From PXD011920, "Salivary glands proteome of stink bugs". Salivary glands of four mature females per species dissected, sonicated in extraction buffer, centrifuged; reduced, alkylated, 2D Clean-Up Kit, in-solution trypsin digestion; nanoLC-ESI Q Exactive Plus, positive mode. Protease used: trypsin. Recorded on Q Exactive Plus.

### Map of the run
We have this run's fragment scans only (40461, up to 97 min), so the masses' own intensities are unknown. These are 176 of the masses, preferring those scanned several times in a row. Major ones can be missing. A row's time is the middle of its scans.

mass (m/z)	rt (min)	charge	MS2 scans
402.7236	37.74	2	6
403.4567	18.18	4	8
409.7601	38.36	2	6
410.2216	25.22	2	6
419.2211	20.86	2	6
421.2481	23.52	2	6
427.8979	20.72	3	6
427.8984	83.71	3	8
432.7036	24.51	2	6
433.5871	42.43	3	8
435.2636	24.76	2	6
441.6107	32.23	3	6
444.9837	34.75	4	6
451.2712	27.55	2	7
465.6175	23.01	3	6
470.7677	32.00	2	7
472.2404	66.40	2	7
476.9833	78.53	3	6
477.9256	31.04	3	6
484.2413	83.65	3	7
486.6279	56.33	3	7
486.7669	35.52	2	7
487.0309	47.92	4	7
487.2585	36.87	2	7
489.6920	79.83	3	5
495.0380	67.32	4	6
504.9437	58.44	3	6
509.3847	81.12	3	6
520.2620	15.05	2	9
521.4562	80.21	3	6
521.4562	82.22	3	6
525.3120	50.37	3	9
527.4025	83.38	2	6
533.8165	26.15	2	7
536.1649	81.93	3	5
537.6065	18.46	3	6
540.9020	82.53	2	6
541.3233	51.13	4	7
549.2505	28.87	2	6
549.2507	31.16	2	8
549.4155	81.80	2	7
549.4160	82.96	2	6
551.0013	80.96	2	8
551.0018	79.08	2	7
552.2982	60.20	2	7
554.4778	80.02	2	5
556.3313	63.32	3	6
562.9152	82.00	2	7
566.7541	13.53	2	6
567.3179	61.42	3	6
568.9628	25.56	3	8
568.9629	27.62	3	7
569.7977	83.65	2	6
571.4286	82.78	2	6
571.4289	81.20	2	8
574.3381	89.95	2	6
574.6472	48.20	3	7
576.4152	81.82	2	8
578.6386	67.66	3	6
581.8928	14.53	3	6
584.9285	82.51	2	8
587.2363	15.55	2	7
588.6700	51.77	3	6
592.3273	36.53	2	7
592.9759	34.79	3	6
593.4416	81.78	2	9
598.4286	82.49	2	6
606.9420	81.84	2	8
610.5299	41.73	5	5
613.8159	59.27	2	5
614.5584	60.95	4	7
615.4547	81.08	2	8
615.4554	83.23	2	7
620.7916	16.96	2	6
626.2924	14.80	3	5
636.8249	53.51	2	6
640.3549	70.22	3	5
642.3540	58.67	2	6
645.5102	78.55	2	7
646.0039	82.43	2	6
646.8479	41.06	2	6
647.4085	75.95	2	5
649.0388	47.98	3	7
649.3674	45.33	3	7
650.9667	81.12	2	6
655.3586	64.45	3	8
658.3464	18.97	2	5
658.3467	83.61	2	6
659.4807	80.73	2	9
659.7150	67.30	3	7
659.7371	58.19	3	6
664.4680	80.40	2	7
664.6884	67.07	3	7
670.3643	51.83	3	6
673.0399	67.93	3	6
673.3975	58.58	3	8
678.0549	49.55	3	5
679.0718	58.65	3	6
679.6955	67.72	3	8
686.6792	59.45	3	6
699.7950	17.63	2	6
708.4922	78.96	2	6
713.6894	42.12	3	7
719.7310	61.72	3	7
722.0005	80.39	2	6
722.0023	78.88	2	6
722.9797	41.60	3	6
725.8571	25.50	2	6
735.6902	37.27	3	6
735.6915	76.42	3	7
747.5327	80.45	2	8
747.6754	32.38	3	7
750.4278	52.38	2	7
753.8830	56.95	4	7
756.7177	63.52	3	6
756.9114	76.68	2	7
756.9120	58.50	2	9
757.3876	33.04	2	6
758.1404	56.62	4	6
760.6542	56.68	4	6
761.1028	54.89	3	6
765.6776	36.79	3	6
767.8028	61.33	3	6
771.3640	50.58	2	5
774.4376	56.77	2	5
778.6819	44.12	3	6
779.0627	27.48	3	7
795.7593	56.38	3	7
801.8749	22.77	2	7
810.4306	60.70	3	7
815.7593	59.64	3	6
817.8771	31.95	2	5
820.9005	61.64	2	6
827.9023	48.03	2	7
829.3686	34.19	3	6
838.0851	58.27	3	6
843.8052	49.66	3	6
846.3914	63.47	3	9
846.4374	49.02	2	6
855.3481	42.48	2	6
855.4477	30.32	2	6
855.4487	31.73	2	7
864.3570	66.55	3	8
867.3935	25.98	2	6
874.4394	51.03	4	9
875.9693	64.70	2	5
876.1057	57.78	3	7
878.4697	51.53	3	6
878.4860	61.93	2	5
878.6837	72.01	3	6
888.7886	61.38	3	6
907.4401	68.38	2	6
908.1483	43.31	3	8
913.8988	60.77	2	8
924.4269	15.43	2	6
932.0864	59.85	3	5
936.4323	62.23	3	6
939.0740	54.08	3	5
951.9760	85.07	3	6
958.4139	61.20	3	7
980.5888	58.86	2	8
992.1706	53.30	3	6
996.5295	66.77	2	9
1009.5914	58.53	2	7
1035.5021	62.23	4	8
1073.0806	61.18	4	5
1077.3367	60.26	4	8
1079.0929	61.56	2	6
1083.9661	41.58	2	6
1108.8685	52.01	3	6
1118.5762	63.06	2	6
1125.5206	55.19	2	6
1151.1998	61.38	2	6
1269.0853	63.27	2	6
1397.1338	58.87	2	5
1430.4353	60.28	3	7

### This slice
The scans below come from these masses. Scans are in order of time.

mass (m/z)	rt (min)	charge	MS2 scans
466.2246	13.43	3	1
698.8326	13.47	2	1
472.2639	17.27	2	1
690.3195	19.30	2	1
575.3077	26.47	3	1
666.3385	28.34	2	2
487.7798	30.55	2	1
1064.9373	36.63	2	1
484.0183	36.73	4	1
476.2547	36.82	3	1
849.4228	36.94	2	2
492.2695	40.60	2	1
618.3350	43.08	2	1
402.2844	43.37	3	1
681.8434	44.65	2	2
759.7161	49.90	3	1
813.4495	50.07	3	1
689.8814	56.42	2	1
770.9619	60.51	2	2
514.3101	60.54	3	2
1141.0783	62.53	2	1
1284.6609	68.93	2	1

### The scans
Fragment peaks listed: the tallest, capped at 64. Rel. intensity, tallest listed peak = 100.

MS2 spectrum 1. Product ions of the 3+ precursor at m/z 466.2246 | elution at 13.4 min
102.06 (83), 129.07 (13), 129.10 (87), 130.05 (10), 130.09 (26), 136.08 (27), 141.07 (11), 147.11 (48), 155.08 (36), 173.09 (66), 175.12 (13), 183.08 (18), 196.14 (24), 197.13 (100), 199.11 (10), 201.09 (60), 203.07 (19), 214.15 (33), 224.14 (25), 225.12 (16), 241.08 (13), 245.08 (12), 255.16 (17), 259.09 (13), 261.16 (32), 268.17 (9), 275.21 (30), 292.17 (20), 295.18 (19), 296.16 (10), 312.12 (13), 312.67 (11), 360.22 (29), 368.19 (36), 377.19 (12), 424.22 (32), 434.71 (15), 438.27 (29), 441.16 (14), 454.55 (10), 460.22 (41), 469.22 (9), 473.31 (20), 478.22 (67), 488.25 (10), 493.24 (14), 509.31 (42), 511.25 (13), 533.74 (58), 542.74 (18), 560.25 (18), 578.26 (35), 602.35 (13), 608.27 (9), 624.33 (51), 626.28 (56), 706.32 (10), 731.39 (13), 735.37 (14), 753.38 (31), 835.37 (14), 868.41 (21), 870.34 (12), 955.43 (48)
Annotated peaks: y1 +K = 147.11, y2 +K = 275.21, y3 +Y = 438.27, y4 +A = 509.31, y4^2 = 255.16, y5 +D = 624.33, y5^2 = 312.67, y6 +E = 753.38, y6^2 = 377.19, y7 +D = 868.41, y7^2 = 434.71, y8 +S = 955.43, y8^2 = 478.22, y9^2 +E = 542.74, y10^2 +A = 578.26, y1-18 = 129.10, y1-17 = 130.09, y6-18 = 735.37, y6-18^2 = 368.19, y8-18^2 = 469.22, y9-18^2 = 533.74, b2-18 = 224.14, b2-17 = 225.12, b3-18 = 295.18, b3-17 = 296.16, b4-18 = 424.22, b5-18 = 511.25, b6-18 = 626.28, b8-18 = 870.34, a2 = 214.15, precursor-18^3 = 460.22, internal AE-28 = 173.09, internal AE-18 = 183.08, internal AE = 201.09, internal SD = 203.07, internal DE = 245.08, internal YK = 292.17, imm E = 102.06, imm Y = 136.08
Shortlist:
1. QLAESDEDAYKK - near certain

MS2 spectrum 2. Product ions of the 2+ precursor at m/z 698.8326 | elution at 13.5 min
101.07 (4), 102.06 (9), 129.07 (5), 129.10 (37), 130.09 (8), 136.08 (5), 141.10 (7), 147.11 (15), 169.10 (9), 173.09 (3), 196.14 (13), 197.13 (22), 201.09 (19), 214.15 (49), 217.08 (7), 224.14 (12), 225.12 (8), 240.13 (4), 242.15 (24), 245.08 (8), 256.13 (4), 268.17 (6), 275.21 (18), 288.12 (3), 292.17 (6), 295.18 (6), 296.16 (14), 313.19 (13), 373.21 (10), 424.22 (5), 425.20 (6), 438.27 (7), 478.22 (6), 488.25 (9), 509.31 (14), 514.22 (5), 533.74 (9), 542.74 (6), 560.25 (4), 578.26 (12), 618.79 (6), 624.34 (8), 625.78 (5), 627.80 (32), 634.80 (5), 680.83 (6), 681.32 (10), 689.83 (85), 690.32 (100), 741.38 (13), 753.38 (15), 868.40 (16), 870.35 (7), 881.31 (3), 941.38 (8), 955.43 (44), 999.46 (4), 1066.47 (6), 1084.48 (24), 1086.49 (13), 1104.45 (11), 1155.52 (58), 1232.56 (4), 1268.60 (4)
Same neutral mass as scan 1, at another charge and at about the same time. The peaks in common include scan 1's y4, y5, y6, y7, y8, y8^2, y9^2 and y10^2.
Annotated peaks: y1 +K = 147.11, y2 +K = 275.21, y3 +Y = 438.27, y4 +A = 509.31, y5 +D = 624.34, y6 +E = 753.38, y7 +D = 868.40, y8 +S = 955.43, y8^2 = 478.22, y9 +E = 1084.48, y9^2 = 542.74, y10 +A = 1155.52, y10^2 = 578.26, y11 +L = 1268.60, y11^2 = 634.80, b2 +QL = 242.15, b3 +A = 313.19, b11^2 = 625.78, y1-18 = 129.10, y1-17 = 130.09, y9-18 = 1066.47, y9-18^2 = 533.74, b2-18 = 224.14, b2-17 = 225.12, b3-18 = 295.18, b3-17 = 296.16, b4-18 = 424.22, b4-17 = 425.20, b8-18 = 870.35, b9-18 = 941.38, b10-18 = 1104.45, a1 = 101.07, a2 = 214.15, precursor-18^2 = 689.83, precursor-17^2 = 690.32, internal AE-28 = 173.09, internal AE = 201.09, internal ES = 217.08, internal DE = 245.08, internal AES = 288.12, internal YK = 292.17, imm E = 102.06, imm Y = 136.08
Shortlist:
1. QLAESDEDAYKK - near certain

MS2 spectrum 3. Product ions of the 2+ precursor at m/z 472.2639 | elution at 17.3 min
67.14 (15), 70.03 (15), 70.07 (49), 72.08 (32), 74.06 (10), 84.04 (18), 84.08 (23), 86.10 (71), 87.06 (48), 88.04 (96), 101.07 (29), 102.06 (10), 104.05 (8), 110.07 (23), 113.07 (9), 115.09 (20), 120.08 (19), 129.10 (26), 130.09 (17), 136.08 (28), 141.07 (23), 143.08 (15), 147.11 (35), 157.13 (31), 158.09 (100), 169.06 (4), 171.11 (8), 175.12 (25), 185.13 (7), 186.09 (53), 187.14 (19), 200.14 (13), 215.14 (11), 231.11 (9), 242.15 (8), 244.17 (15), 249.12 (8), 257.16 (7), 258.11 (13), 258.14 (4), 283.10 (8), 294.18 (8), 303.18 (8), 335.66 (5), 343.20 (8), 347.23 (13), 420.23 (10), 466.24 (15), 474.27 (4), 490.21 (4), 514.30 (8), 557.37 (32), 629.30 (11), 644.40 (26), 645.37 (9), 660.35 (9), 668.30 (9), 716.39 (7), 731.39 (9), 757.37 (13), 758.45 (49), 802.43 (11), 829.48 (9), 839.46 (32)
Annotated peaks: y1 +K = 147.11, y6 = 758.45, y7 +A = 829.48, b2 +NA = 186.09, y1-18 = 129.10, y1-17 = 130.09, y2-18 = 257.16, y2-17 = 258.14, b2-17 = 169.06, a1 = 87.06, a2 = 158.09, imm E-18 = 84.04, imm K-17 = 84.08, imm L/I = 86.10, imm Q = 101.07, imm E = 102.06
Shortlist:
1. NAIQEIQK - likely

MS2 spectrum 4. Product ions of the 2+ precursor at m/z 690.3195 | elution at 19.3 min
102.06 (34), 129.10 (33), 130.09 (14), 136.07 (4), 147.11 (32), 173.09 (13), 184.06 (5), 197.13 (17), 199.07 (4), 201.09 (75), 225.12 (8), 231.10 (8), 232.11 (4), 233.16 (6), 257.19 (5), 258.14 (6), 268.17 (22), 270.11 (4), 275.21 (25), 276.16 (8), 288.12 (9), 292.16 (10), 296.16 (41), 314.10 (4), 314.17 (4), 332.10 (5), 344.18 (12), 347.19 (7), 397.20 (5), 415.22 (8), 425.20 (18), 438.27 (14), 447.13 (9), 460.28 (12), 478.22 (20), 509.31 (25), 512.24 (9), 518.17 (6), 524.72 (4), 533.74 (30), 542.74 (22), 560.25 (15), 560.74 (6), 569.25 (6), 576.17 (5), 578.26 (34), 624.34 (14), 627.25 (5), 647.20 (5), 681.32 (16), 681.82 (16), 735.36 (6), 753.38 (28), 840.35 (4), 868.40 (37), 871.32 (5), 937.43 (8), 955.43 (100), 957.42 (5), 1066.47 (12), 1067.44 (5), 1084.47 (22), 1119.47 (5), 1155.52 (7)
Relative to scan 2, the neutral mass is about 17.03 Da lighter. The peaks in common include scan 2's y6, y7, y8, y8^2, y9, y9^2, y10 and y10^2. Moved by the same mass: scan 2's b2 to 225.12, b3 to 296.16.
Annotated peaks: y1 +K = 147.11, y2 +K = 275.21, y3 +Y = 438.27, y4 +A = 509.31, y5 +D = 624.34, y6 +E = 753.38, y7 +D = 868.40, y8 +S = 955.43, y8^2 = 478.22, y9 +E = 1084.47, y9^2 = 542.74, y10 +A = 1155.52, y10^2 = 578.26, b2 +[Gln->pyro-Glu]-QL = 225.12, b3 +A = 296.16, b4 +E = 425.20, b5 +S = 512.24, y1-18 = 129.10, y1-17 = 130.09, y2-18 = 257.19, y8-18 = 937.43, y9-18 = 1066.47, y9-18^2 = 533.74, a2 = 197.13, a3 = 268.17, internal AE-28 = 173.09, internal AE = 201.09, internal AES-18 = 270.11, internal AES = 288.12, internal YK = 292.16, internal SDED = 447.13, imm E = 102.06, imm Y = 136.07
Shortlist:
1. [Gln->pyro-Glu]-QLAESDEDAYKK - near certain

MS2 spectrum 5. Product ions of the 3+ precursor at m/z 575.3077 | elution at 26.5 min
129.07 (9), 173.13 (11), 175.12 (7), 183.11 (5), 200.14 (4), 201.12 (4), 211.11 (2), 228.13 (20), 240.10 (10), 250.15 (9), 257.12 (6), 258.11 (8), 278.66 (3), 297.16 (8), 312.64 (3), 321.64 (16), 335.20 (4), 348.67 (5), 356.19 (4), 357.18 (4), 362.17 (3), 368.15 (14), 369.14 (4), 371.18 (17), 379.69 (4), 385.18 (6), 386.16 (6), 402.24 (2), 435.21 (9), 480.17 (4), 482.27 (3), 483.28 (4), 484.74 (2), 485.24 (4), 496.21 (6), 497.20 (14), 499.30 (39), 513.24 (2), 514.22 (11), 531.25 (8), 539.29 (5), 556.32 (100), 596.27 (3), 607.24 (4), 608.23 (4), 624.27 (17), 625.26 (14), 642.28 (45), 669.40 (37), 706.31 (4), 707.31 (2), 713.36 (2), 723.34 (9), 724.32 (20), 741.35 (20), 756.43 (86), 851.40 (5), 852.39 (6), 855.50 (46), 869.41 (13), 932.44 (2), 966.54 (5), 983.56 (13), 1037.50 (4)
Annotated peaks: y1 +R = 175.12, y3 +QV = 402.24, y4 +P = 499.30, y4^2 = 250.15, y5 +G = 556.32, y5^2 = 278.66, y6 +L = 669.40, y6^2 = 335.20, y7 +S = 756.43, y8 +V = 855.50, y9 +Q = 983.56, b2 +QQ = 257.12, b3 +Q = 385.18, b4 +E = 514.22, b5 +Q = 642.28, b6 +V = 741.35, b7 +Q = 869.41, y4-17 = 482.27, y5-17 = 539.29, y9-17 = 966.54, y9-18^2 = 483.28, b2-17 = 240.10, b3-17 = 368.15, b4-18 = 496.21, b4-17 = 497.20, b5-18 = 624.27, b5-17 = 625.26, b6-18 = 723.34, b6-17 = 724.32, b7-18 = 851.40, b7-17 = 852.39, b9-18 = 1037.50, internal SL-28 = 173.13, internal SL-18 = 183.11, internal QV-28 = 200.14, internal SL = 201.12, internal QV = 228.13, internal QE = 258.11, internal QVQ = 356.19, internal QQE = 386.16, internal QEQV = 485.24
Shortlist:
1. QQQEQVQVSLGPQVR - near certain

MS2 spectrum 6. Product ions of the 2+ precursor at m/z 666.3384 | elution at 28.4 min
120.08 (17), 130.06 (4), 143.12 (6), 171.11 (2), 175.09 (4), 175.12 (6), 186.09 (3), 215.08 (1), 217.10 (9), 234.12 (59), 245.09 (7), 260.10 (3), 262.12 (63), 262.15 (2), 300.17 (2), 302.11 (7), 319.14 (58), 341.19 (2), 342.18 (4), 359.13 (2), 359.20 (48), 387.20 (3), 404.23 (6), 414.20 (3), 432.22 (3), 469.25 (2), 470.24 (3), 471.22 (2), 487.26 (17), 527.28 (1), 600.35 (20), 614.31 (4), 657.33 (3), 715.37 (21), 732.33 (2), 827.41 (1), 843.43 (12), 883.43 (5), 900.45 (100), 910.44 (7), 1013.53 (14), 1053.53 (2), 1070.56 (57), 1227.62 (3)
Annotated peaks: y1 +R = 175.12, y2 +S = 262.15, y3 +P = 359.20, y4 +Q = 487.26, y5 +I = 600.35, y6 +D = 715.37, y7 +Q = 843.43, y8 +G = 900.45, y9 +I = 1013.53, y10 +G = 1070.56, b2 +NF = 262.12, b3 +G = 319.14, b4 +I = 432.22, b7 +GQD = 732.33, y3-18 = 341.19, y3-17 = 342.18, y4-18 = 469.25, y4-17 = 470.24, y8-17 = 883.43, y10-17 = 1053.53, b2-17 = 245.09, b3-17 = 302.11, b8-18 = 827.41, a2 = 234.12, a4 = 404.23, precursor-18^2 = 657.33, internal GI-28 = 143.12, internal GI = 171.11, internal GQ = 186.09, internal IGQD = 414.20, imm F = 120.08
Shortlist:
1. NFGIGQDIQPSR - near certain

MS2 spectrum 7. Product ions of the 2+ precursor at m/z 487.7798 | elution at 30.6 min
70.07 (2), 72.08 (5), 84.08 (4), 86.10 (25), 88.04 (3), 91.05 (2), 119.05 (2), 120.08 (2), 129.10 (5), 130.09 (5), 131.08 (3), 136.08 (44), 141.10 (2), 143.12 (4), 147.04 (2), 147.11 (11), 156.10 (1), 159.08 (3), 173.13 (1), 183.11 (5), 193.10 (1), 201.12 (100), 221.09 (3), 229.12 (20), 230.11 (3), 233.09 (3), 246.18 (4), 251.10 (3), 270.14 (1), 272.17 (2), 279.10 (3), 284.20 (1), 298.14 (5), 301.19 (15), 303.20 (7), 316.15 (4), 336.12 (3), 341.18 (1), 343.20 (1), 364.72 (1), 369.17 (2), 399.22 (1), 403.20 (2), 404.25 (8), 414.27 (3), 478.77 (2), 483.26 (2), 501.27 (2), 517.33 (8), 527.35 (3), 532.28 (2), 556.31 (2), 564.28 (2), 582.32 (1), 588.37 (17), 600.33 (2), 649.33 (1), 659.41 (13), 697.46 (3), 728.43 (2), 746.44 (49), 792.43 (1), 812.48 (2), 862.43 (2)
Annotated peaks: y1 +K = 147.11, y2 +V = 246.18, y3 +G = 303.20, y4 +T = 404.25, y5 +L = 517.33, y6 +A = 588.37, y7 +A = 659.41, y8 +S = 746.44, b2 +DL = 229.12, b3 +S = 316.15, y1-18 = 129.10, y1-17 = 130.09, y8-18 = 728.43, y8-18^2 = 364.72, b3-18 = 298.14, b4-18 = 369.17, a1 = 88.04, a2 = 201.12, precursor-18^2 = 478.77, internal SA-28 = 131.08, internal SA = 159.08, internal SAA = 230.11, internal LSAA = 343.20, imm V = 72.08, imm K-17 = 84.08, imm L/I = 86.10
Shortlist:
1. DLSAALTGVK - near certain
Likely interfering peptide: YDGIILPGK, charge 2, m/z 488.28; its peaks: b2 = 279.10, y3 = 301.19, b3 = 336.12, y5 = 527.35, y7 = 697.46, y8 = 812.48

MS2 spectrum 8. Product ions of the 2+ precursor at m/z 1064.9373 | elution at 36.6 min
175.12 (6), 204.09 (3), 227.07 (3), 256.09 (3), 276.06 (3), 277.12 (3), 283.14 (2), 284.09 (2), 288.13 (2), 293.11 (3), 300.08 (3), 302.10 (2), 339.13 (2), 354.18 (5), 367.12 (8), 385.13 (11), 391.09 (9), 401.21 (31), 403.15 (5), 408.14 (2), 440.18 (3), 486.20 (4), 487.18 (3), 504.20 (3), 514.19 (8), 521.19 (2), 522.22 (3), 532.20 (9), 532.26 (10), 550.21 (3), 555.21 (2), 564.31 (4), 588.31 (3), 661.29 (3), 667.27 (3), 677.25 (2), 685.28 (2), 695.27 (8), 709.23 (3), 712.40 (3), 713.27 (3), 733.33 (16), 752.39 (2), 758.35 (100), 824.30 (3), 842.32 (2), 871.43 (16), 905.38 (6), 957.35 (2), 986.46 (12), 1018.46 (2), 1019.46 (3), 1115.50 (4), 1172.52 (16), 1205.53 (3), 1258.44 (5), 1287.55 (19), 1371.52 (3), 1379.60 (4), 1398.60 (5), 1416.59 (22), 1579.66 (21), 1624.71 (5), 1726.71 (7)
Annotated peaks: y1 +R = 175.12, y3 +PE = 401.21, y4 +M = 532.26, y5 +E = 661.29, y6 +P = 758.35, y7 +I = 871.43, y8 +D = 986.46, y9 +E = 1115.50, y10 +G = 1172.52, y11 +D = 1287.55, y12 +E = 1416.59, y13 +Y = 1579.66, y14 +F = 1726.71, b3 +EDG = 302.10, b4 +T = 403.15, b5 +F = 550.21, b6 +Y = 713.27, b7 +E = 842.32, b8 +D = 957.35, b11 +GED = 1258.44, b12 +I = 1371.52, y12-18 = 1398.60, y15-18^2 = 905.38, b2-18 = 227.07, b3-18 = 284.09, b4-18 = 385.13, b5-18 = 532.20, b6-18 = 695.27, b7-18 = 824.30, a5 = 522.22, a6 = 685.28, internal YE = 293.11, internal YED = 408.14, internal FYE = 440.18, internal EMPE = 487.18, internal FYED = 555.21
Shortlist:
1. EDGTFYEDGEDIPEMPER - near certain

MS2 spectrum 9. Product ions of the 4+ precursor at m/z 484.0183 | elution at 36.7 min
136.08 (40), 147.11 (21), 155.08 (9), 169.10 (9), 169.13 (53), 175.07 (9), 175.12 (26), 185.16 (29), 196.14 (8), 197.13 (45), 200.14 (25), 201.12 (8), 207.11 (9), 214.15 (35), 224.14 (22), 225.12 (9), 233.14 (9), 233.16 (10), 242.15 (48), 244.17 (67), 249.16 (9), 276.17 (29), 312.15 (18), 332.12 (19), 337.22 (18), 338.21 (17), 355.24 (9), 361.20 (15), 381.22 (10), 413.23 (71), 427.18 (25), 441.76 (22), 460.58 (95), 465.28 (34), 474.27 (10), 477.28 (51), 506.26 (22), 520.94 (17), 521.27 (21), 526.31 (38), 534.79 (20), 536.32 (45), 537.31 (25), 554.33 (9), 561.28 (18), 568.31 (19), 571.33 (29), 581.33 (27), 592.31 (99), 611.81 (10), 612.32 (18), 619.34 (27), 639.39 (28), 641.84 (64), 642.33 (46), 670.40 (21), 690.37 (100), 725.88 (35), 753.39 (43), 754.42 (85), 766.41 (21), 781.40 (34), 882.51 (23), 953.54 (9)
Annotated peaks: y1 +R = 175.12, y2 +T = 276.17, y3 +H = 413.23, y3^2 = 207.11, y4 +L = 526.31, y5 +I = 639.39, y6 +D = 754.42, y7 +K = 882.51, y7^2 = 441.76, y8 +A = 953.54, y8^2 = 477.28, y9^2 +D = 534.79, y10^2 +D = 592.31, y11^2 +V = 641.84, y12^2 +P = 690.37, y12^3 = 460.58, y13^2 +A = 725.88, b2 +QL = 242.15, b3 +L = 355.24, b5 +QA = 554.33, y14-17^2 = 781.40, b2-18 = 224.14, b2-17 = 225.12, b3-18 = 337.22, b3-17 = 338.21, b4-18 = 465.28, b5-18 = 536.32, a2 = 214.15, internal AP = 169.10, internal PV-28 = 169.13, internal PV = 197.13, internal AK = 200.14, internal PVD = 312.15, internal PVDD = 427.18
Shortlist:
1. QLLQAPVDDAKDILHTR - near certain

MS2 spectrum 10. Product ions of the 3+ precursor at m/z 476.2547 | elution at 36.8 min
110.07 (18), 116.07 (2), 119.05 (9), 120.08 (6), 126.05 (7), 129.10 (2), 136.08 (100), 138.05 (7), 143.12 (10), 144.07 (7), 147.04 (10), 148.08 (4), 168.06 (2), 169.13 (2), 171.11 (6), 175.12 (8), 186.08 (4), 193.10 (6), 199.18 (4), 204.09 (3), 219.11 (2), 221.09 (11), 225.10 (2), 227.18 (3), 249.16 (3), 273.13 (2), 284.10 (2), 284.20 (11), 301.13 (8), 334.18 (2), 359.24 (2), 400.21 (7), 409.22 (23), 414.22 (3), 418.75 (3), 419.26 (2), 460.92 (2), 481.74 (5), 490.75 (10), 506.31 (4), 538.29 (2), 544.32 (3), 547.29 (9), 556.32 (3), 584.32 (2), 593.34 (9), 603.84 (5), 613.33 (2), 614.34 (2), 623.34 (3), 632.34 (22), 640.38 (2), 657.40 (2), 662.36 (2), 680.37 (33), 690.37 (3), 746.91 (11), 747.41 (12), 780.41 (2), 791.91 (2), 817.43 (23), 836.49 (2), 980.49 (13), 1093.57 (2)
Annotated peaks: y1 +R = 175.12, y3 +LA = 359.24, y4 +F = 506.31, y5 +S = 593.34, y6 +S = 680.37, y7 +H = 817.43, y7^2 = 409.22, y8 +Y = 980.49, y8^2 = 490.75, y9 +L = 1093.57, y9^2 = 547.29, y10^2 +L = 603.84, y11^2 +G = 632.34, b2 +YG = 221.09, b3 +L = 334.18, y6-18 = 662.36, y7-18^2 = 400.21, y8-18^2 = 481.74, y9-18^2 = 538.29, y11-18^2 = 623.34, a2 = 193.10, internal GL-28 = 143.12, internal GL = 171.11, internal LL-28 = 199.18, internal HS = 225.10, internal LL = 227.18, internal YH-28 = 273.13, internal GLL = 284.20, internal YH = 301.13, internal LYH = 414.22, imm H = 110.07, imm F = 120.08, imm Y = 136.08
Shortlist:
1. YGLLYHSSFLAR - near certain

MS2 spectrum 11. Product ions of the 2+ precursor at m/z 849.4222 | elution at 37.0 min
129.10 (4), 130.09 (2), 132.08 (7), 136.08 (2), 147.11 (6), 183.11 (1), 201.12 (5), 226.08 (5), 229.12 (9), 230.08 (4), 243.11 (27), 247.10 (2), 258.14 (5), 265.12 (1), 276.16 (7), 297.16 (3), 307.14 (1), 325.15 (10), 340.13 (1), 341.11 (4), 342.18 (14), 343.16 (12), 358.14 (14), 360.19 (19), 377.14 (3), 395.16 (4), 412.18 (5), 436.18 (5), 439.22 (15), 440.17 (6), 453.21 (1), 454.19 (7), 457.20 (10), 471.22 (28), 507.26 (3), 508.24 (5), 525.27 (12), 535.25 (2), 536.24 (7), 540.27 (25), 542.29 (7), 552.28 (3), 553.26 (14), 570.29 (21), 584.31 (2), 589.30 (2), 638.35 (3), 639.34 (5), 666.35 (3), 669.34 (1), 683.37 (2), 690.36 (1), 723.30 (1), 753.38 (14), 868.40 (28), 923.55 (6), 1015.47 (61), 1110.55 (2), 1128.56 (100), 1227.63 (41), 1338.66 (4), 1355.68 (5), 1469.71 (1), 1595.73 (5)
Annotated peaks: y1 +K = 147.11, y2 +E = 276.16, y3 +Y = 439.22, y4 +T = 540.27, y5 +V = 639.34, y6 +N = 753.38, y7 +D = 868.40, y8 +F = 1015.47, y8^2 = 508.24, y9 +L = 1128.56, y10 +V = 1227.63, y11 +Q = 1355.68, y12 +N = 1469.71, b2 +LD = 229.12, b3 +N = 343.16, b4 +Q = 471.22, b5 +V = 570.29, b6 +L = 683.37, y1-18 = 129.10, y1-17 = 130.09, y2-18 = 258.14, y9-18 = 1110.55, y11-17 = 1338.66, y11-18^2 = 669.34, b3-18 = 325.15, b4-18 = 453.21, b4-17 = 454.19, b5-18 = 552.28, b5-17 = 553.26, b6-17 = 666.35, a2 = 201.12, a5 = 542.29, internal DN = 230.08, internal NQ = 243.11, internal TY = 265.12, internal NQV = 342.18, internal DNQ = 358.14, internal FDN = 377.14, internal DNQV = 457.20, imm Y = 136.08
Shortlist:
1. LDNQVLFDNVTYEK - near certain

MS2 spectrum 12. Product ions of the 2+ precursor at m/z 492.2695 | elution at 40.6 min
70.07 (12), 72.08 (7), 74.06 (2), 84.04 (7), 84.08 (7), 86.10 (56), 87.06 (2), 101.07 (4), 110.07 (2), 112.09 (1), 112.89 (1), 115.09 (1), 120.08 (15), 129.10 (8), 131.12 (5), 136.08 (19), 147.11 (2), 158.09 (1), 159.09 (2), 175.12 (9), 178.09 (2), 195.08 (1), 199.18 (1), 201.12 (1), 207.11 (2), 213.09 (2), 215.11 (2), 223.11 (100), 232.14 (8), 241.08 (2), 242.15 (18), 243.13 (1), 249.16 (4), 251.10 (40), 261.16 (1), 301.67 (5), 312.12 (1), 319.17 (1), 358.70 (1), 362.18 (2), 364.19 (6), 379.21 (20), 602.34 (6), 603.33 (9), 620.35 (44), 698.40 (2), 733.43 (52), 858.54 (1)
Annotated peaks: y1 +R = 175.12, y2 +G = 232.14, y3 +F = 379.21, y5 +QL = 620.35, y6 +L = 733.43, b2 +SY = 251.10, b3 +L = 364.19, y1-17 = 158.09, y2-17 = 215.11, y3-17 = 362.18, y5-17 = 603.33, y6-17^2 = 358.70, a2 = 223.11, internal LQ = 242.15, internal LF = 261.16, imm Q-17 = 84.04, imm L/I = 86.10, imm Q = 101.07, imm R-17 = 112.09, imm F = 120.08, imm Y = 136.08
Shortlist:
1. SYLQLFGR - very likely

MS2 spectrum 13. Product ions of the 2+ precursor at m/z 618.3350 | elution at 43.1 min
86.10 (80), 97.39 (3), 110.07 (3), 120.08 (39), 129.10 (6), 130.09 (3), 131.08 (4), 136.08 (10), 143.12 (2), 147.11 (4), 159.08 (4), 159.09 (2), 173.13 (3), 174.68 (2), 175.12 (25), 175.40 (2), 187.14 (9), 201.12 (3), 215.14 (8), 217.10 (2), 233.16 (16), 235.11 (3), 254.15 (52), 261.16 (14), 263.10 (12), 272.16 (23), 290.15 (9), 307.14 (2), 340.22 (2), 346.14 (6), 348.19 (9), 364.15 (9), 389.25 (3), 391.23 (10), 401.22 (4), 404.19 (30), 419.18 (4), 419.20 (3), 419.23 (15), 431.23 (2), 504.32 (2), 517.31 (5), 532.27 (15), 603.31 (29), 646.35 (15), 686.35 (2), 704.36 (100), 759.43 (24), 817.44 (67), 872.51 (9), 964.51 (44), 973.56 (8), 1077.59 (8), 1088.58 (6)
Annotated peaks: y1 +R = 175.12, y2 +D = 290.15, y4 +IE = 532.27, y5 +A = 603.31, y6 +T = 704.36, y7 +I = 817.44, y8 +F = 964.51, y9 +L = 1077.59, b2 +AS = 159.08, b3 +L = 272.16, b4 +F = 419.23, y6-18 = 686.35, b3-18 = 254.15, b4-18 = 401.22, a2 = 131.08, a4 = 391.23, internal SL-28 = 173.13, internal IT-28 = 187.14, internal SL = 201.12, internal IT = 215.14, internal LF-28 = 233.16, internal LF = 261.16, internal SLF = 348.19, imm L/I = 86.10, imm F = 120.08
Shortlist:
1. ASLFITAIEDR - near certain

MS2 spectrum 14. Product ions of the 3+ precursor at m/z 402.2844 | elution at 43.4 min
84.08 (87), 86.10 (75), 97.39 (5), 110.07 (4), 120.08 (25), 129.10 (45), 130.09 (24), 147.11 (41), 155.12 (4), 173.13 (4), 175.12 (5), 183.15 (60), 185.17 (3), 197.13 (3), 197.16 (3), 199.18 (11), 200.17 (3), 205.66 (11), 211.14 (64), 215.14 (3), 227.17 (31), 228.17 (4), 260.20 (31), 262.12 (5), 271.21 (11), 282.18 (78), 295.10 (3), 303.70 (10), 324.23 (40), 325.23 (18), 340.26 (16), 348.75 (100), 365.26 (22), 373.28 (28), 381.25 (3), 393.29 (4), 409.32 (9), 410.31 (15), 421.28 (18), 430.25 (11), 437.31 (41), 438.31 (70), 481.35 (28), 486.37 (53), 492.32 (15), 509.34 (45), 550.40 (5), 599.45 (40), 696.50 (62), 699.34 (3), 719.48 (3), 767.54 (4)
Annotated peaks: y1 +K = 147.11, y2 +I = 260.20, y3 +L = 373.28, y4 +I = 486.37, y5 +L = 599.45, y6 +P = 696.50, y6^2 = 348.75, y7 +A = 767.54, b2 +KV = 228.17, b3 +P = 325.23, b4 +L = 438.31, b5 +A = 509.34, b6^2 +P = 303.70, b7 +L = 719.48, y1-18 = 129.10, y1-17 = 130.09, b2-17 = 211.14, b4-17 = 421.28, b5-17 = 492.32, a2 = 200.17, a4 = 410.31, a5 = 481.35, internal VP = 197.13, internal LI-28 = 199.18, internal LI = 227.17, internal PLA = 282.18, internal PLI = 324.23, internal LIL = 340.26, internal VPLA = 381.25, internal PLIL = 437.31, internal PLILI = 550.40, imm K-17 = 84.08, imm L/I = 86.10
Shortlist:
1. KVPLAPLILIK - near certain

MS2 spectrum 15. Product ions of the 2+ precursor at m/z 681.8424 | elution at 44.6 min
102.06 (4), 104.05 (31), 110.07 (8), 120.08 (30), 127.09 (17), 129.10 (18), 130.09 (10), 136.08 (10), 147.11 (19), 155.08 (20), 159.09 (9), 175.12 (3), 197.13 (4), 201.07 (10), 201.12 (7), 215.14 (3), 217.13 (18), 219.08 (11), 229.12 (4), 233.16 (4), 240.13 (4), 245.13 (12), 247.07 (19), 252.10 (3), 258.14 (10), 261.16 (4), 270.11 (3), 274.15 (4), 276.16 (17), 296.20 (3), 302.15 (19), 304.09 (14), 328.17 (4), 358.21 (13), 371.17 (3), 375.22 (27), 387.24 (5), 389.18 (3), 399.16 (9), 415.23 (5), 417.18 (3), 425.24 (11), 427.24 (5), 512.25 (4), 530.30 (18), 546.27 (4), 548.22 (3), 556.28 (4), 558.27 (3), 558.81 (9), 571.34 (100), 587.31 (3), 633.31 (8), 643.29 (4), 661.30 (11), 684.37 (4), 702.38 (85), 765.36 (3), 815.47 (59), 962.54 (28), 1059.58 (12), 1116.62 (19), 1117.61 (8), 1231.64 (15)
Annotated peaks: y1 +K = 147.11, y2 +E = 276.16, y3 +V = 375.22, y5 +PV = 571.34, y6 +M = 702.38, y7 +L = 815.47, y8 +F = 962.54, y9 +P = 1059.58, y9^2 = 530.30, y10 +G = 1116.62, y10^2 = 558.81, y11 +D = 1231.64, b2 +MD = 247.07, b3 +G = 304.09, b5 +PF = 548.22, b6 +L = 661.30, y1-18 = 129.10, y1-17 = 130.09, y2-18 = 258.14, y6-18 = 684.37, b6-18 = 643.29, a2 = 219.08, a6 = 633.31, internal GP-28 = 127.09, internal GP = 155.08, internal PV = 197.13, internal VE-28 = 201.12, internal PF-28 = 217.13, internal VE = 229.12, internal FL-28 = 233.16, internal PF = 245.13, internal FL = 261.16, internal DGP = 270.11, internal PVV = 296.20, internal GPF = 302.15, internal MPV = 328.17, internal PFL = 358.21, internal GPFL = 415.23, internal DGPF = 417.18, internal PVVE = 425.24, internal MPVV = 427.24, imm E = 102.06, imm M = 104.05, imm F = 120.08
Shortlist:
1. MDGPFLMPVVEK - near certain

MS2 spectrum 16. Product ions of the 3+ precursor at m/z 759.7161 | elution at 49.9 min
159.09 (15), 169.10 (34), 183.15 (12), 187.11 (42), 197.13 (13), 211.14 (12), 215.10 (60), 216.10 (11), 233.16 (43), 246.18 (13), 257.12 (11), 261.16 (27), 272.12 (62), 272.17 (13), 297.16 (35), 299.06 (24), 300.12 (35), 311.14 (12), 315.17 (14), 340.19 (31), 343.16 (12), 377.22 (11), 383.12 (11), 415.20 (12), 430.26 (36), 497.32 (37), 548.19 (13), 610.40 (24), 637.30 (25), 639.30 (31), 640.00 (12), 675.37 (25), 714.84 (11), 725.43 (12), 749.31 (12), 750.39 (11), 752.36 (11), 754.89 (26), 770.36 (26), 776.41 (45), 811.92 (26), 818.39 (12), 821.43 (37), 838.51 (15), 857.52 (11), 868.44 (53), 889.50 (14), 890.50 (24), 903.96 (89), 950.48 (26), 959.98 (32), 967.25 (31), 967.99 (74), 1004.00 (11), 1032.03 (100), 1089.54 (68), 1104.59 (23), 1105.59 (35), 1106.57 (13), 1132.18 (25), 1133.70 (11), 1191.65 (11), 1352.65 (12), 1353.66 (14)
Annotated peaks: y2 +VK = 246.18, y3 +M = 377.22, y5 +ME = 637.30, y6 +L = 750.39, y7 +A = 821.43, y12 = 1352.65, y13^2 +R = 754.89, y15^2 +NL = 868.44, y16^2 +A = 903.96, y17^2 +Q = 967.99, y19^2 +GA = 1032.03, y20^2 +D = 1089.54, b2 +VD = 215.10, b3 +G = 272.12, b4 +A = 343.16, b8-17 = 752.36, b16-18^2 = 811.92, a2 = 187.11, a4 = 315.17, internal PA = 169.10, internal GAQ = 257.12
Shortlist:
1. VDGAQANLRPAAYEALMEMVK - near certain

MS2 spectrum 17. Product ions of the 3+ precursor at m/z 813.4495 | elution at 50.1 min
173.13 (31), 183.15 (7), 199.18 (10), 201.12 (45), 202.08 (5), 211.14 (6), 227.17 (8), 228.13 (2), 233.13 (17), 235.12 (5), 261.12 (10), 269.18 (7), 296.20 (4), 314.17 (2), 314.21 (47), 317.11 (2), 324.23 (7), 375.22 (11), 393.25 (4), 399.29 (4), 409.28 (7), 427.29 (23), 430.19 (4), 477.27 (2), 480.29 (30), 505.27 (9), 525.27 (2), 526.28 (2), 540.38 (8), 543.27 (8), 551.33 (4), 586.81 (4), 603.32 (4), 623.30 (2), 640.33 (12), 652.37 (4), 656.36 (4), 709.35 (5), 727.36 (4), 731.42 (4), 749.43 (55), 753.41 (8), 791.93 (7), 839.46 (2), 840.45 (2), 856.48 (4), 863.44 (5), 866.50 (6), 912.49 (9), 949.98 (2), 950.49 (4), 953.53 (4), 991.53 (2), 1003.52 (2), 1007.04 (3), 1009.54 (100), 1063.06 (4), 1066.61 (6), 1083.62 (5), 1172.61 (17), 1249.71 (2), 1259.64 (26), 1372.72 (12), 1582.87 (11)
Annotated peaks: none
Shortlist: unknown

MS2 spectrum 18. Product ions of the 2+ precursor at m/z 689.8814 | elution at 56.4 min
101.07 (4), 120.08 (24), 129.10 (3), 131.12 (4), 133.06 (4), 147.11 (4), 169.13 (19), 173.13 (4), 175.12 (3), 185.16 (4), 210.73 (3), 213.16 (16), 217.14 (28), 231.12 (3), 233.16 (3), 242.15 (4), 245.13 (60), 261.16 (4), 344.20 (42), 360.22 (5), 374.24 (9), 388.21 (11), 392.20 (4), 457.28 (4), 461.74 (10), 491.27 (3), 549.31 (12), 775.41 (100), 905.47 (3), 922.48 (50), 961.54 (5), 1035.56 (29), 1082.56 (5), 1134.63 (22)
Annotated peaks: y1 +R = 175.12, y5 = 549.31, y7 +PE = 775.41, y7^2 = 388.21, y8 +F = 922.48, y8^2 = 461.74, y9 +L = 1035.56, y10 +V = 1134.63, b2 +LM = 245.13, b3 +V = 344.20, b4 +L = 457.28, a2 = 217.14, internal VL-28 = 185.16, internal VL = 213.16, internal MV = 231.12, internal LF-28 = 233.16, internal LF = 261.16, internal VLF = 360.22, internal MVLF = 491.27, imm F = 120.08
Shortlist:
1. LMVLFPEGGFLR - near certain

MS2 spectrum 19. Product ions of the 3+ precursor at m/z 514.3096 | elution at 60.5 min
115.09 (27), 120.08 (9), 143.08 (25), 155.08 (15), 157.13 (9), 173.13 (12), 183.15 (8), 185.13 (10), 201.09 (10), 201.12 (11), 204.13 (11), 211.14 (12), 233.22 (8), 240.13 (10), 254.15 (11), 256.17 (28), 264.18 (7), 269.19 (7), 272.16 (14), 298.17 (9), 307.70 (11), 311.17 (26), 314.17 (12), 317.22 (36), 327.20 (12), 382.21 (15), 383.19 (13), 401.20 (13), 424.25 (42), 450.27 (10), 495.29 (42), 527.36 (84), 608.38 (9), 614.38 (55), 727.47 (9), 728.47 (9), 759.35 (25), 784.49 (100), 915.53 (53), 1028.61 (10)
Annotated peaks: y2 +GK = 204.13, y3 +L = 317.22, y5 +PI = 527.36, y5^2 = 264.18, y6 +S = 614.38, y6^2 = 307.70, y7 +L = 727.47, y8 +G = 784.49, y9 +M = 915.53, y10 +I = 1028.61, b2 +AA = 143.08, b3 +L = 256.17, b4 +A = 327.20, b6-18 = 495.29, b7-18 = 608.38, a2 = 115.09, internal AL-28 = 157.13, internal LS-28 = 173.13, internal PI-28 = 183.15, internal AL = 185.13, internal LS = 201.12, internal PI = 211.14, internal LAS-18 = 254.15, internal LAS = 272.16, internal LSP = 298.17
Shortlist:
1. AALASVIMGLSPILGK - near certain

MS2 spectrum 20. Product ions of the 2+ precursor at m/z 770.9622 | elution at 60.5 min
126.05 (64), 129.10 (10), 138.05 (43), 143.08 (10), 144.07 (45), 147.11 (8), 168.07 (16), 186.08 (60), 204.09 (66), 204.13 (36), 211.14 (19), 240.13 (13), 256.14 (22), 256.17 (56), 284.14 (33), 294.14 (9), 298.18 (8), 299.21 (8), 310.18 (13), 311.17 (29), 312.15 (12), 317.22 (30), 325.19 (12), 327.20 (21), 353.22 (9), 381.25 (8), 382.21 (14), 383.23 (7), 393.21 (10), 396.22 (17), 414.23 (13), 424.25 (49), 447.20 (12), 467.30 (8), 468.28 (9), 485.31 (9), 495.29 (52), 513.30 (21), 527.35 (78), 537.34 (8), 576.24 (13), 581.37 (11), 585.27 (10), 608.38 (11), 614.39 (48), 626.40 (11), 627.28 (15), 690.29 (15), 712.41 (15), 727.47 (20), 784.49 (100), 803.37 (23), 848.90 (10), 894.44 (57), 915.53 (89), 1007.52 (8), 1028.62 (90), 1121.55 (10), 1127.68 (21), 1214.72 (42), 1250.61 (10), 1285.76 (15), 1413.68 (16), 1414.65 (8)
Same neutral mass as scan 19, at another charge and at about the same time. Shared peaks include scan 19's y2, y3, y5, y6, y7, y8, y9 and y10.
Annotated peaks: y1 +K = 147.11, y2 +G = 204.13, y3 +L = 317.22, y5 +PI = 527.35, y6 +S = 614.39, y7 +L = 727.47, y8 +G = 784.49, y9 +M = 915.53, y10 +I = 1028.62, y11 +V = 1127.68, y12 +S = 1214.72, y13 +A = 1285.76, b2 +AA = 143.08, b3 +L = 256.17, b4 +A = 327.20, b5 +S = 414.23, b6 +V = 513.30, y1-18 = 129.10, y3-18 = 299.21, b5-18 = 396.22, b6-18 = 495.29, b7-18 = 608.38, a6 = 485.31, internal PI = 211.14, internal LSP = 298.18, internal PILG = 381.25
Shortlist:
1. AALASVIMGLSPILGK - near certain

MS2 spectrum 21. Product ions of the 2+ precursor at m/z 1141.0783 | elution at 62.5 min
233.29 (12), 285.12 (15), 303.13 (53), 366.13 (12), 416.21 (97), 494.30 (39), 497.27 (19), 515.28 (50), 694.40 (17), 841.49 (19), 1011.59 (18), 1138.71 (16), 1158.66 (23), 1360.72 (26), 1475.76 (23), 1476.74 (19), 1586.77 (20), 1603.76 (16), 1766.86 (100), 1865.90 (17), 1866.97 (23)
Annotated peaks: y4 = 494.30, y6 +TV = 694.40, y7 +F = 841.49, y9 +GL = 1011.59, y10 +F = 1158.66, y12 +SD = 1360.72, y13 +D = 1475.76, y15 +YQ = 1766.86, y16 +V = 1865.90, b3 +SSQ = 303.13, b4 +L = 416.21, b5 +V = 515.28, y14-17 = 1586.77, b3-18 = 285.12, b5-18 = 497.27
Shortlist:
1. SSQLVYQDSDFGLFTVSLFK - near certain

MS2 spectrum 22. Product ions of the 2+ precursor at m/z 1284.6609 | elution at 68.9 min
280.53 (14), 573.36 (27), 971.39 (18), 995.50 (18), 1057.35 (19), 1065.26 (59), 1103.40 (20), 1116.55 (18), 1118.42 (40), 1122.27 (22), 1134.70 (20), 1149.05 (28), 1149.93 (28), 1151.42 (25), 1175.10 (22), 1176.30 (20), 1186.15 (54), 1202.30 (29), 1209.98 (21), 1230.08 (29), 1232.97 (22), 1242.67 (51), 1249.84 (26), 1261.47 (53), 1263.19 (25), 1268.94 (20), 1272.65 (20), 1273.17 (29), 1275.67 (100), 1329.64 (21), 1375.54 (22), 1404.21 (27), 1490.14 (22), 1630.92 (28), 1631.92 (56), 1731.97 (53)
Annotated peaks: none
Shortlist: no peptide assigned

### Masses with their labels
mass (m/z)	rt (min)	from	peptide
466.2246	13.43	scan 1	QLAESDEDAYKK
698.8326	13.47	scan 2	QLAESDEDAYKK
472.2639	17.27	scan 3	NAIQEIQK (uncertain)
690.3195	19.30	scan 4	[Gln->pyro-Glu]-QLAESDEDAYKK
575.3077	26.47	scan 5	QQQEQVQVSLGPQVR
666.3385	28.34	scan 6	NFGIGQDIQPSR
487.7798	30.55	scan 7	DLSAALTGVK
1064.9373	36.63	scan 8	EDGTFYEDGEDIPEMPER
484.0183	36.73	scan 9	QLLQAPVDDAKDILHTR
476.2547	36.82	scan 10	YGLLYHSSFLAR
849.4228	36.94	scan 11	LDNQVLFDNVTYEK
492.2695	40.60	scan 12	SYLQLFGR
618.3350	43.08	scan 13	ASLFITAIEDR
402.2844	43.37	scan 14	KVPLAPLILIK
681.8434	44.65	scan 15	MDGPFLMPVVEK
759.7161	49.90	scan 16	VDGAQANLRPAAYEALMEMVK
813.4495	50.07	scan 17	no label
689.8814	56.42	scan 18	LMVLFPEGGFLR
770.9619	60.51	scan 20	AALASVIMGLSPILGK
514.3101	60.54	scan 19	AALASVIMGLSPILGK
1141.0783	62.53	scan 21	SSQLVYQDSDFGLFTVSLFK
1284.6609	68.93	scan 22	no label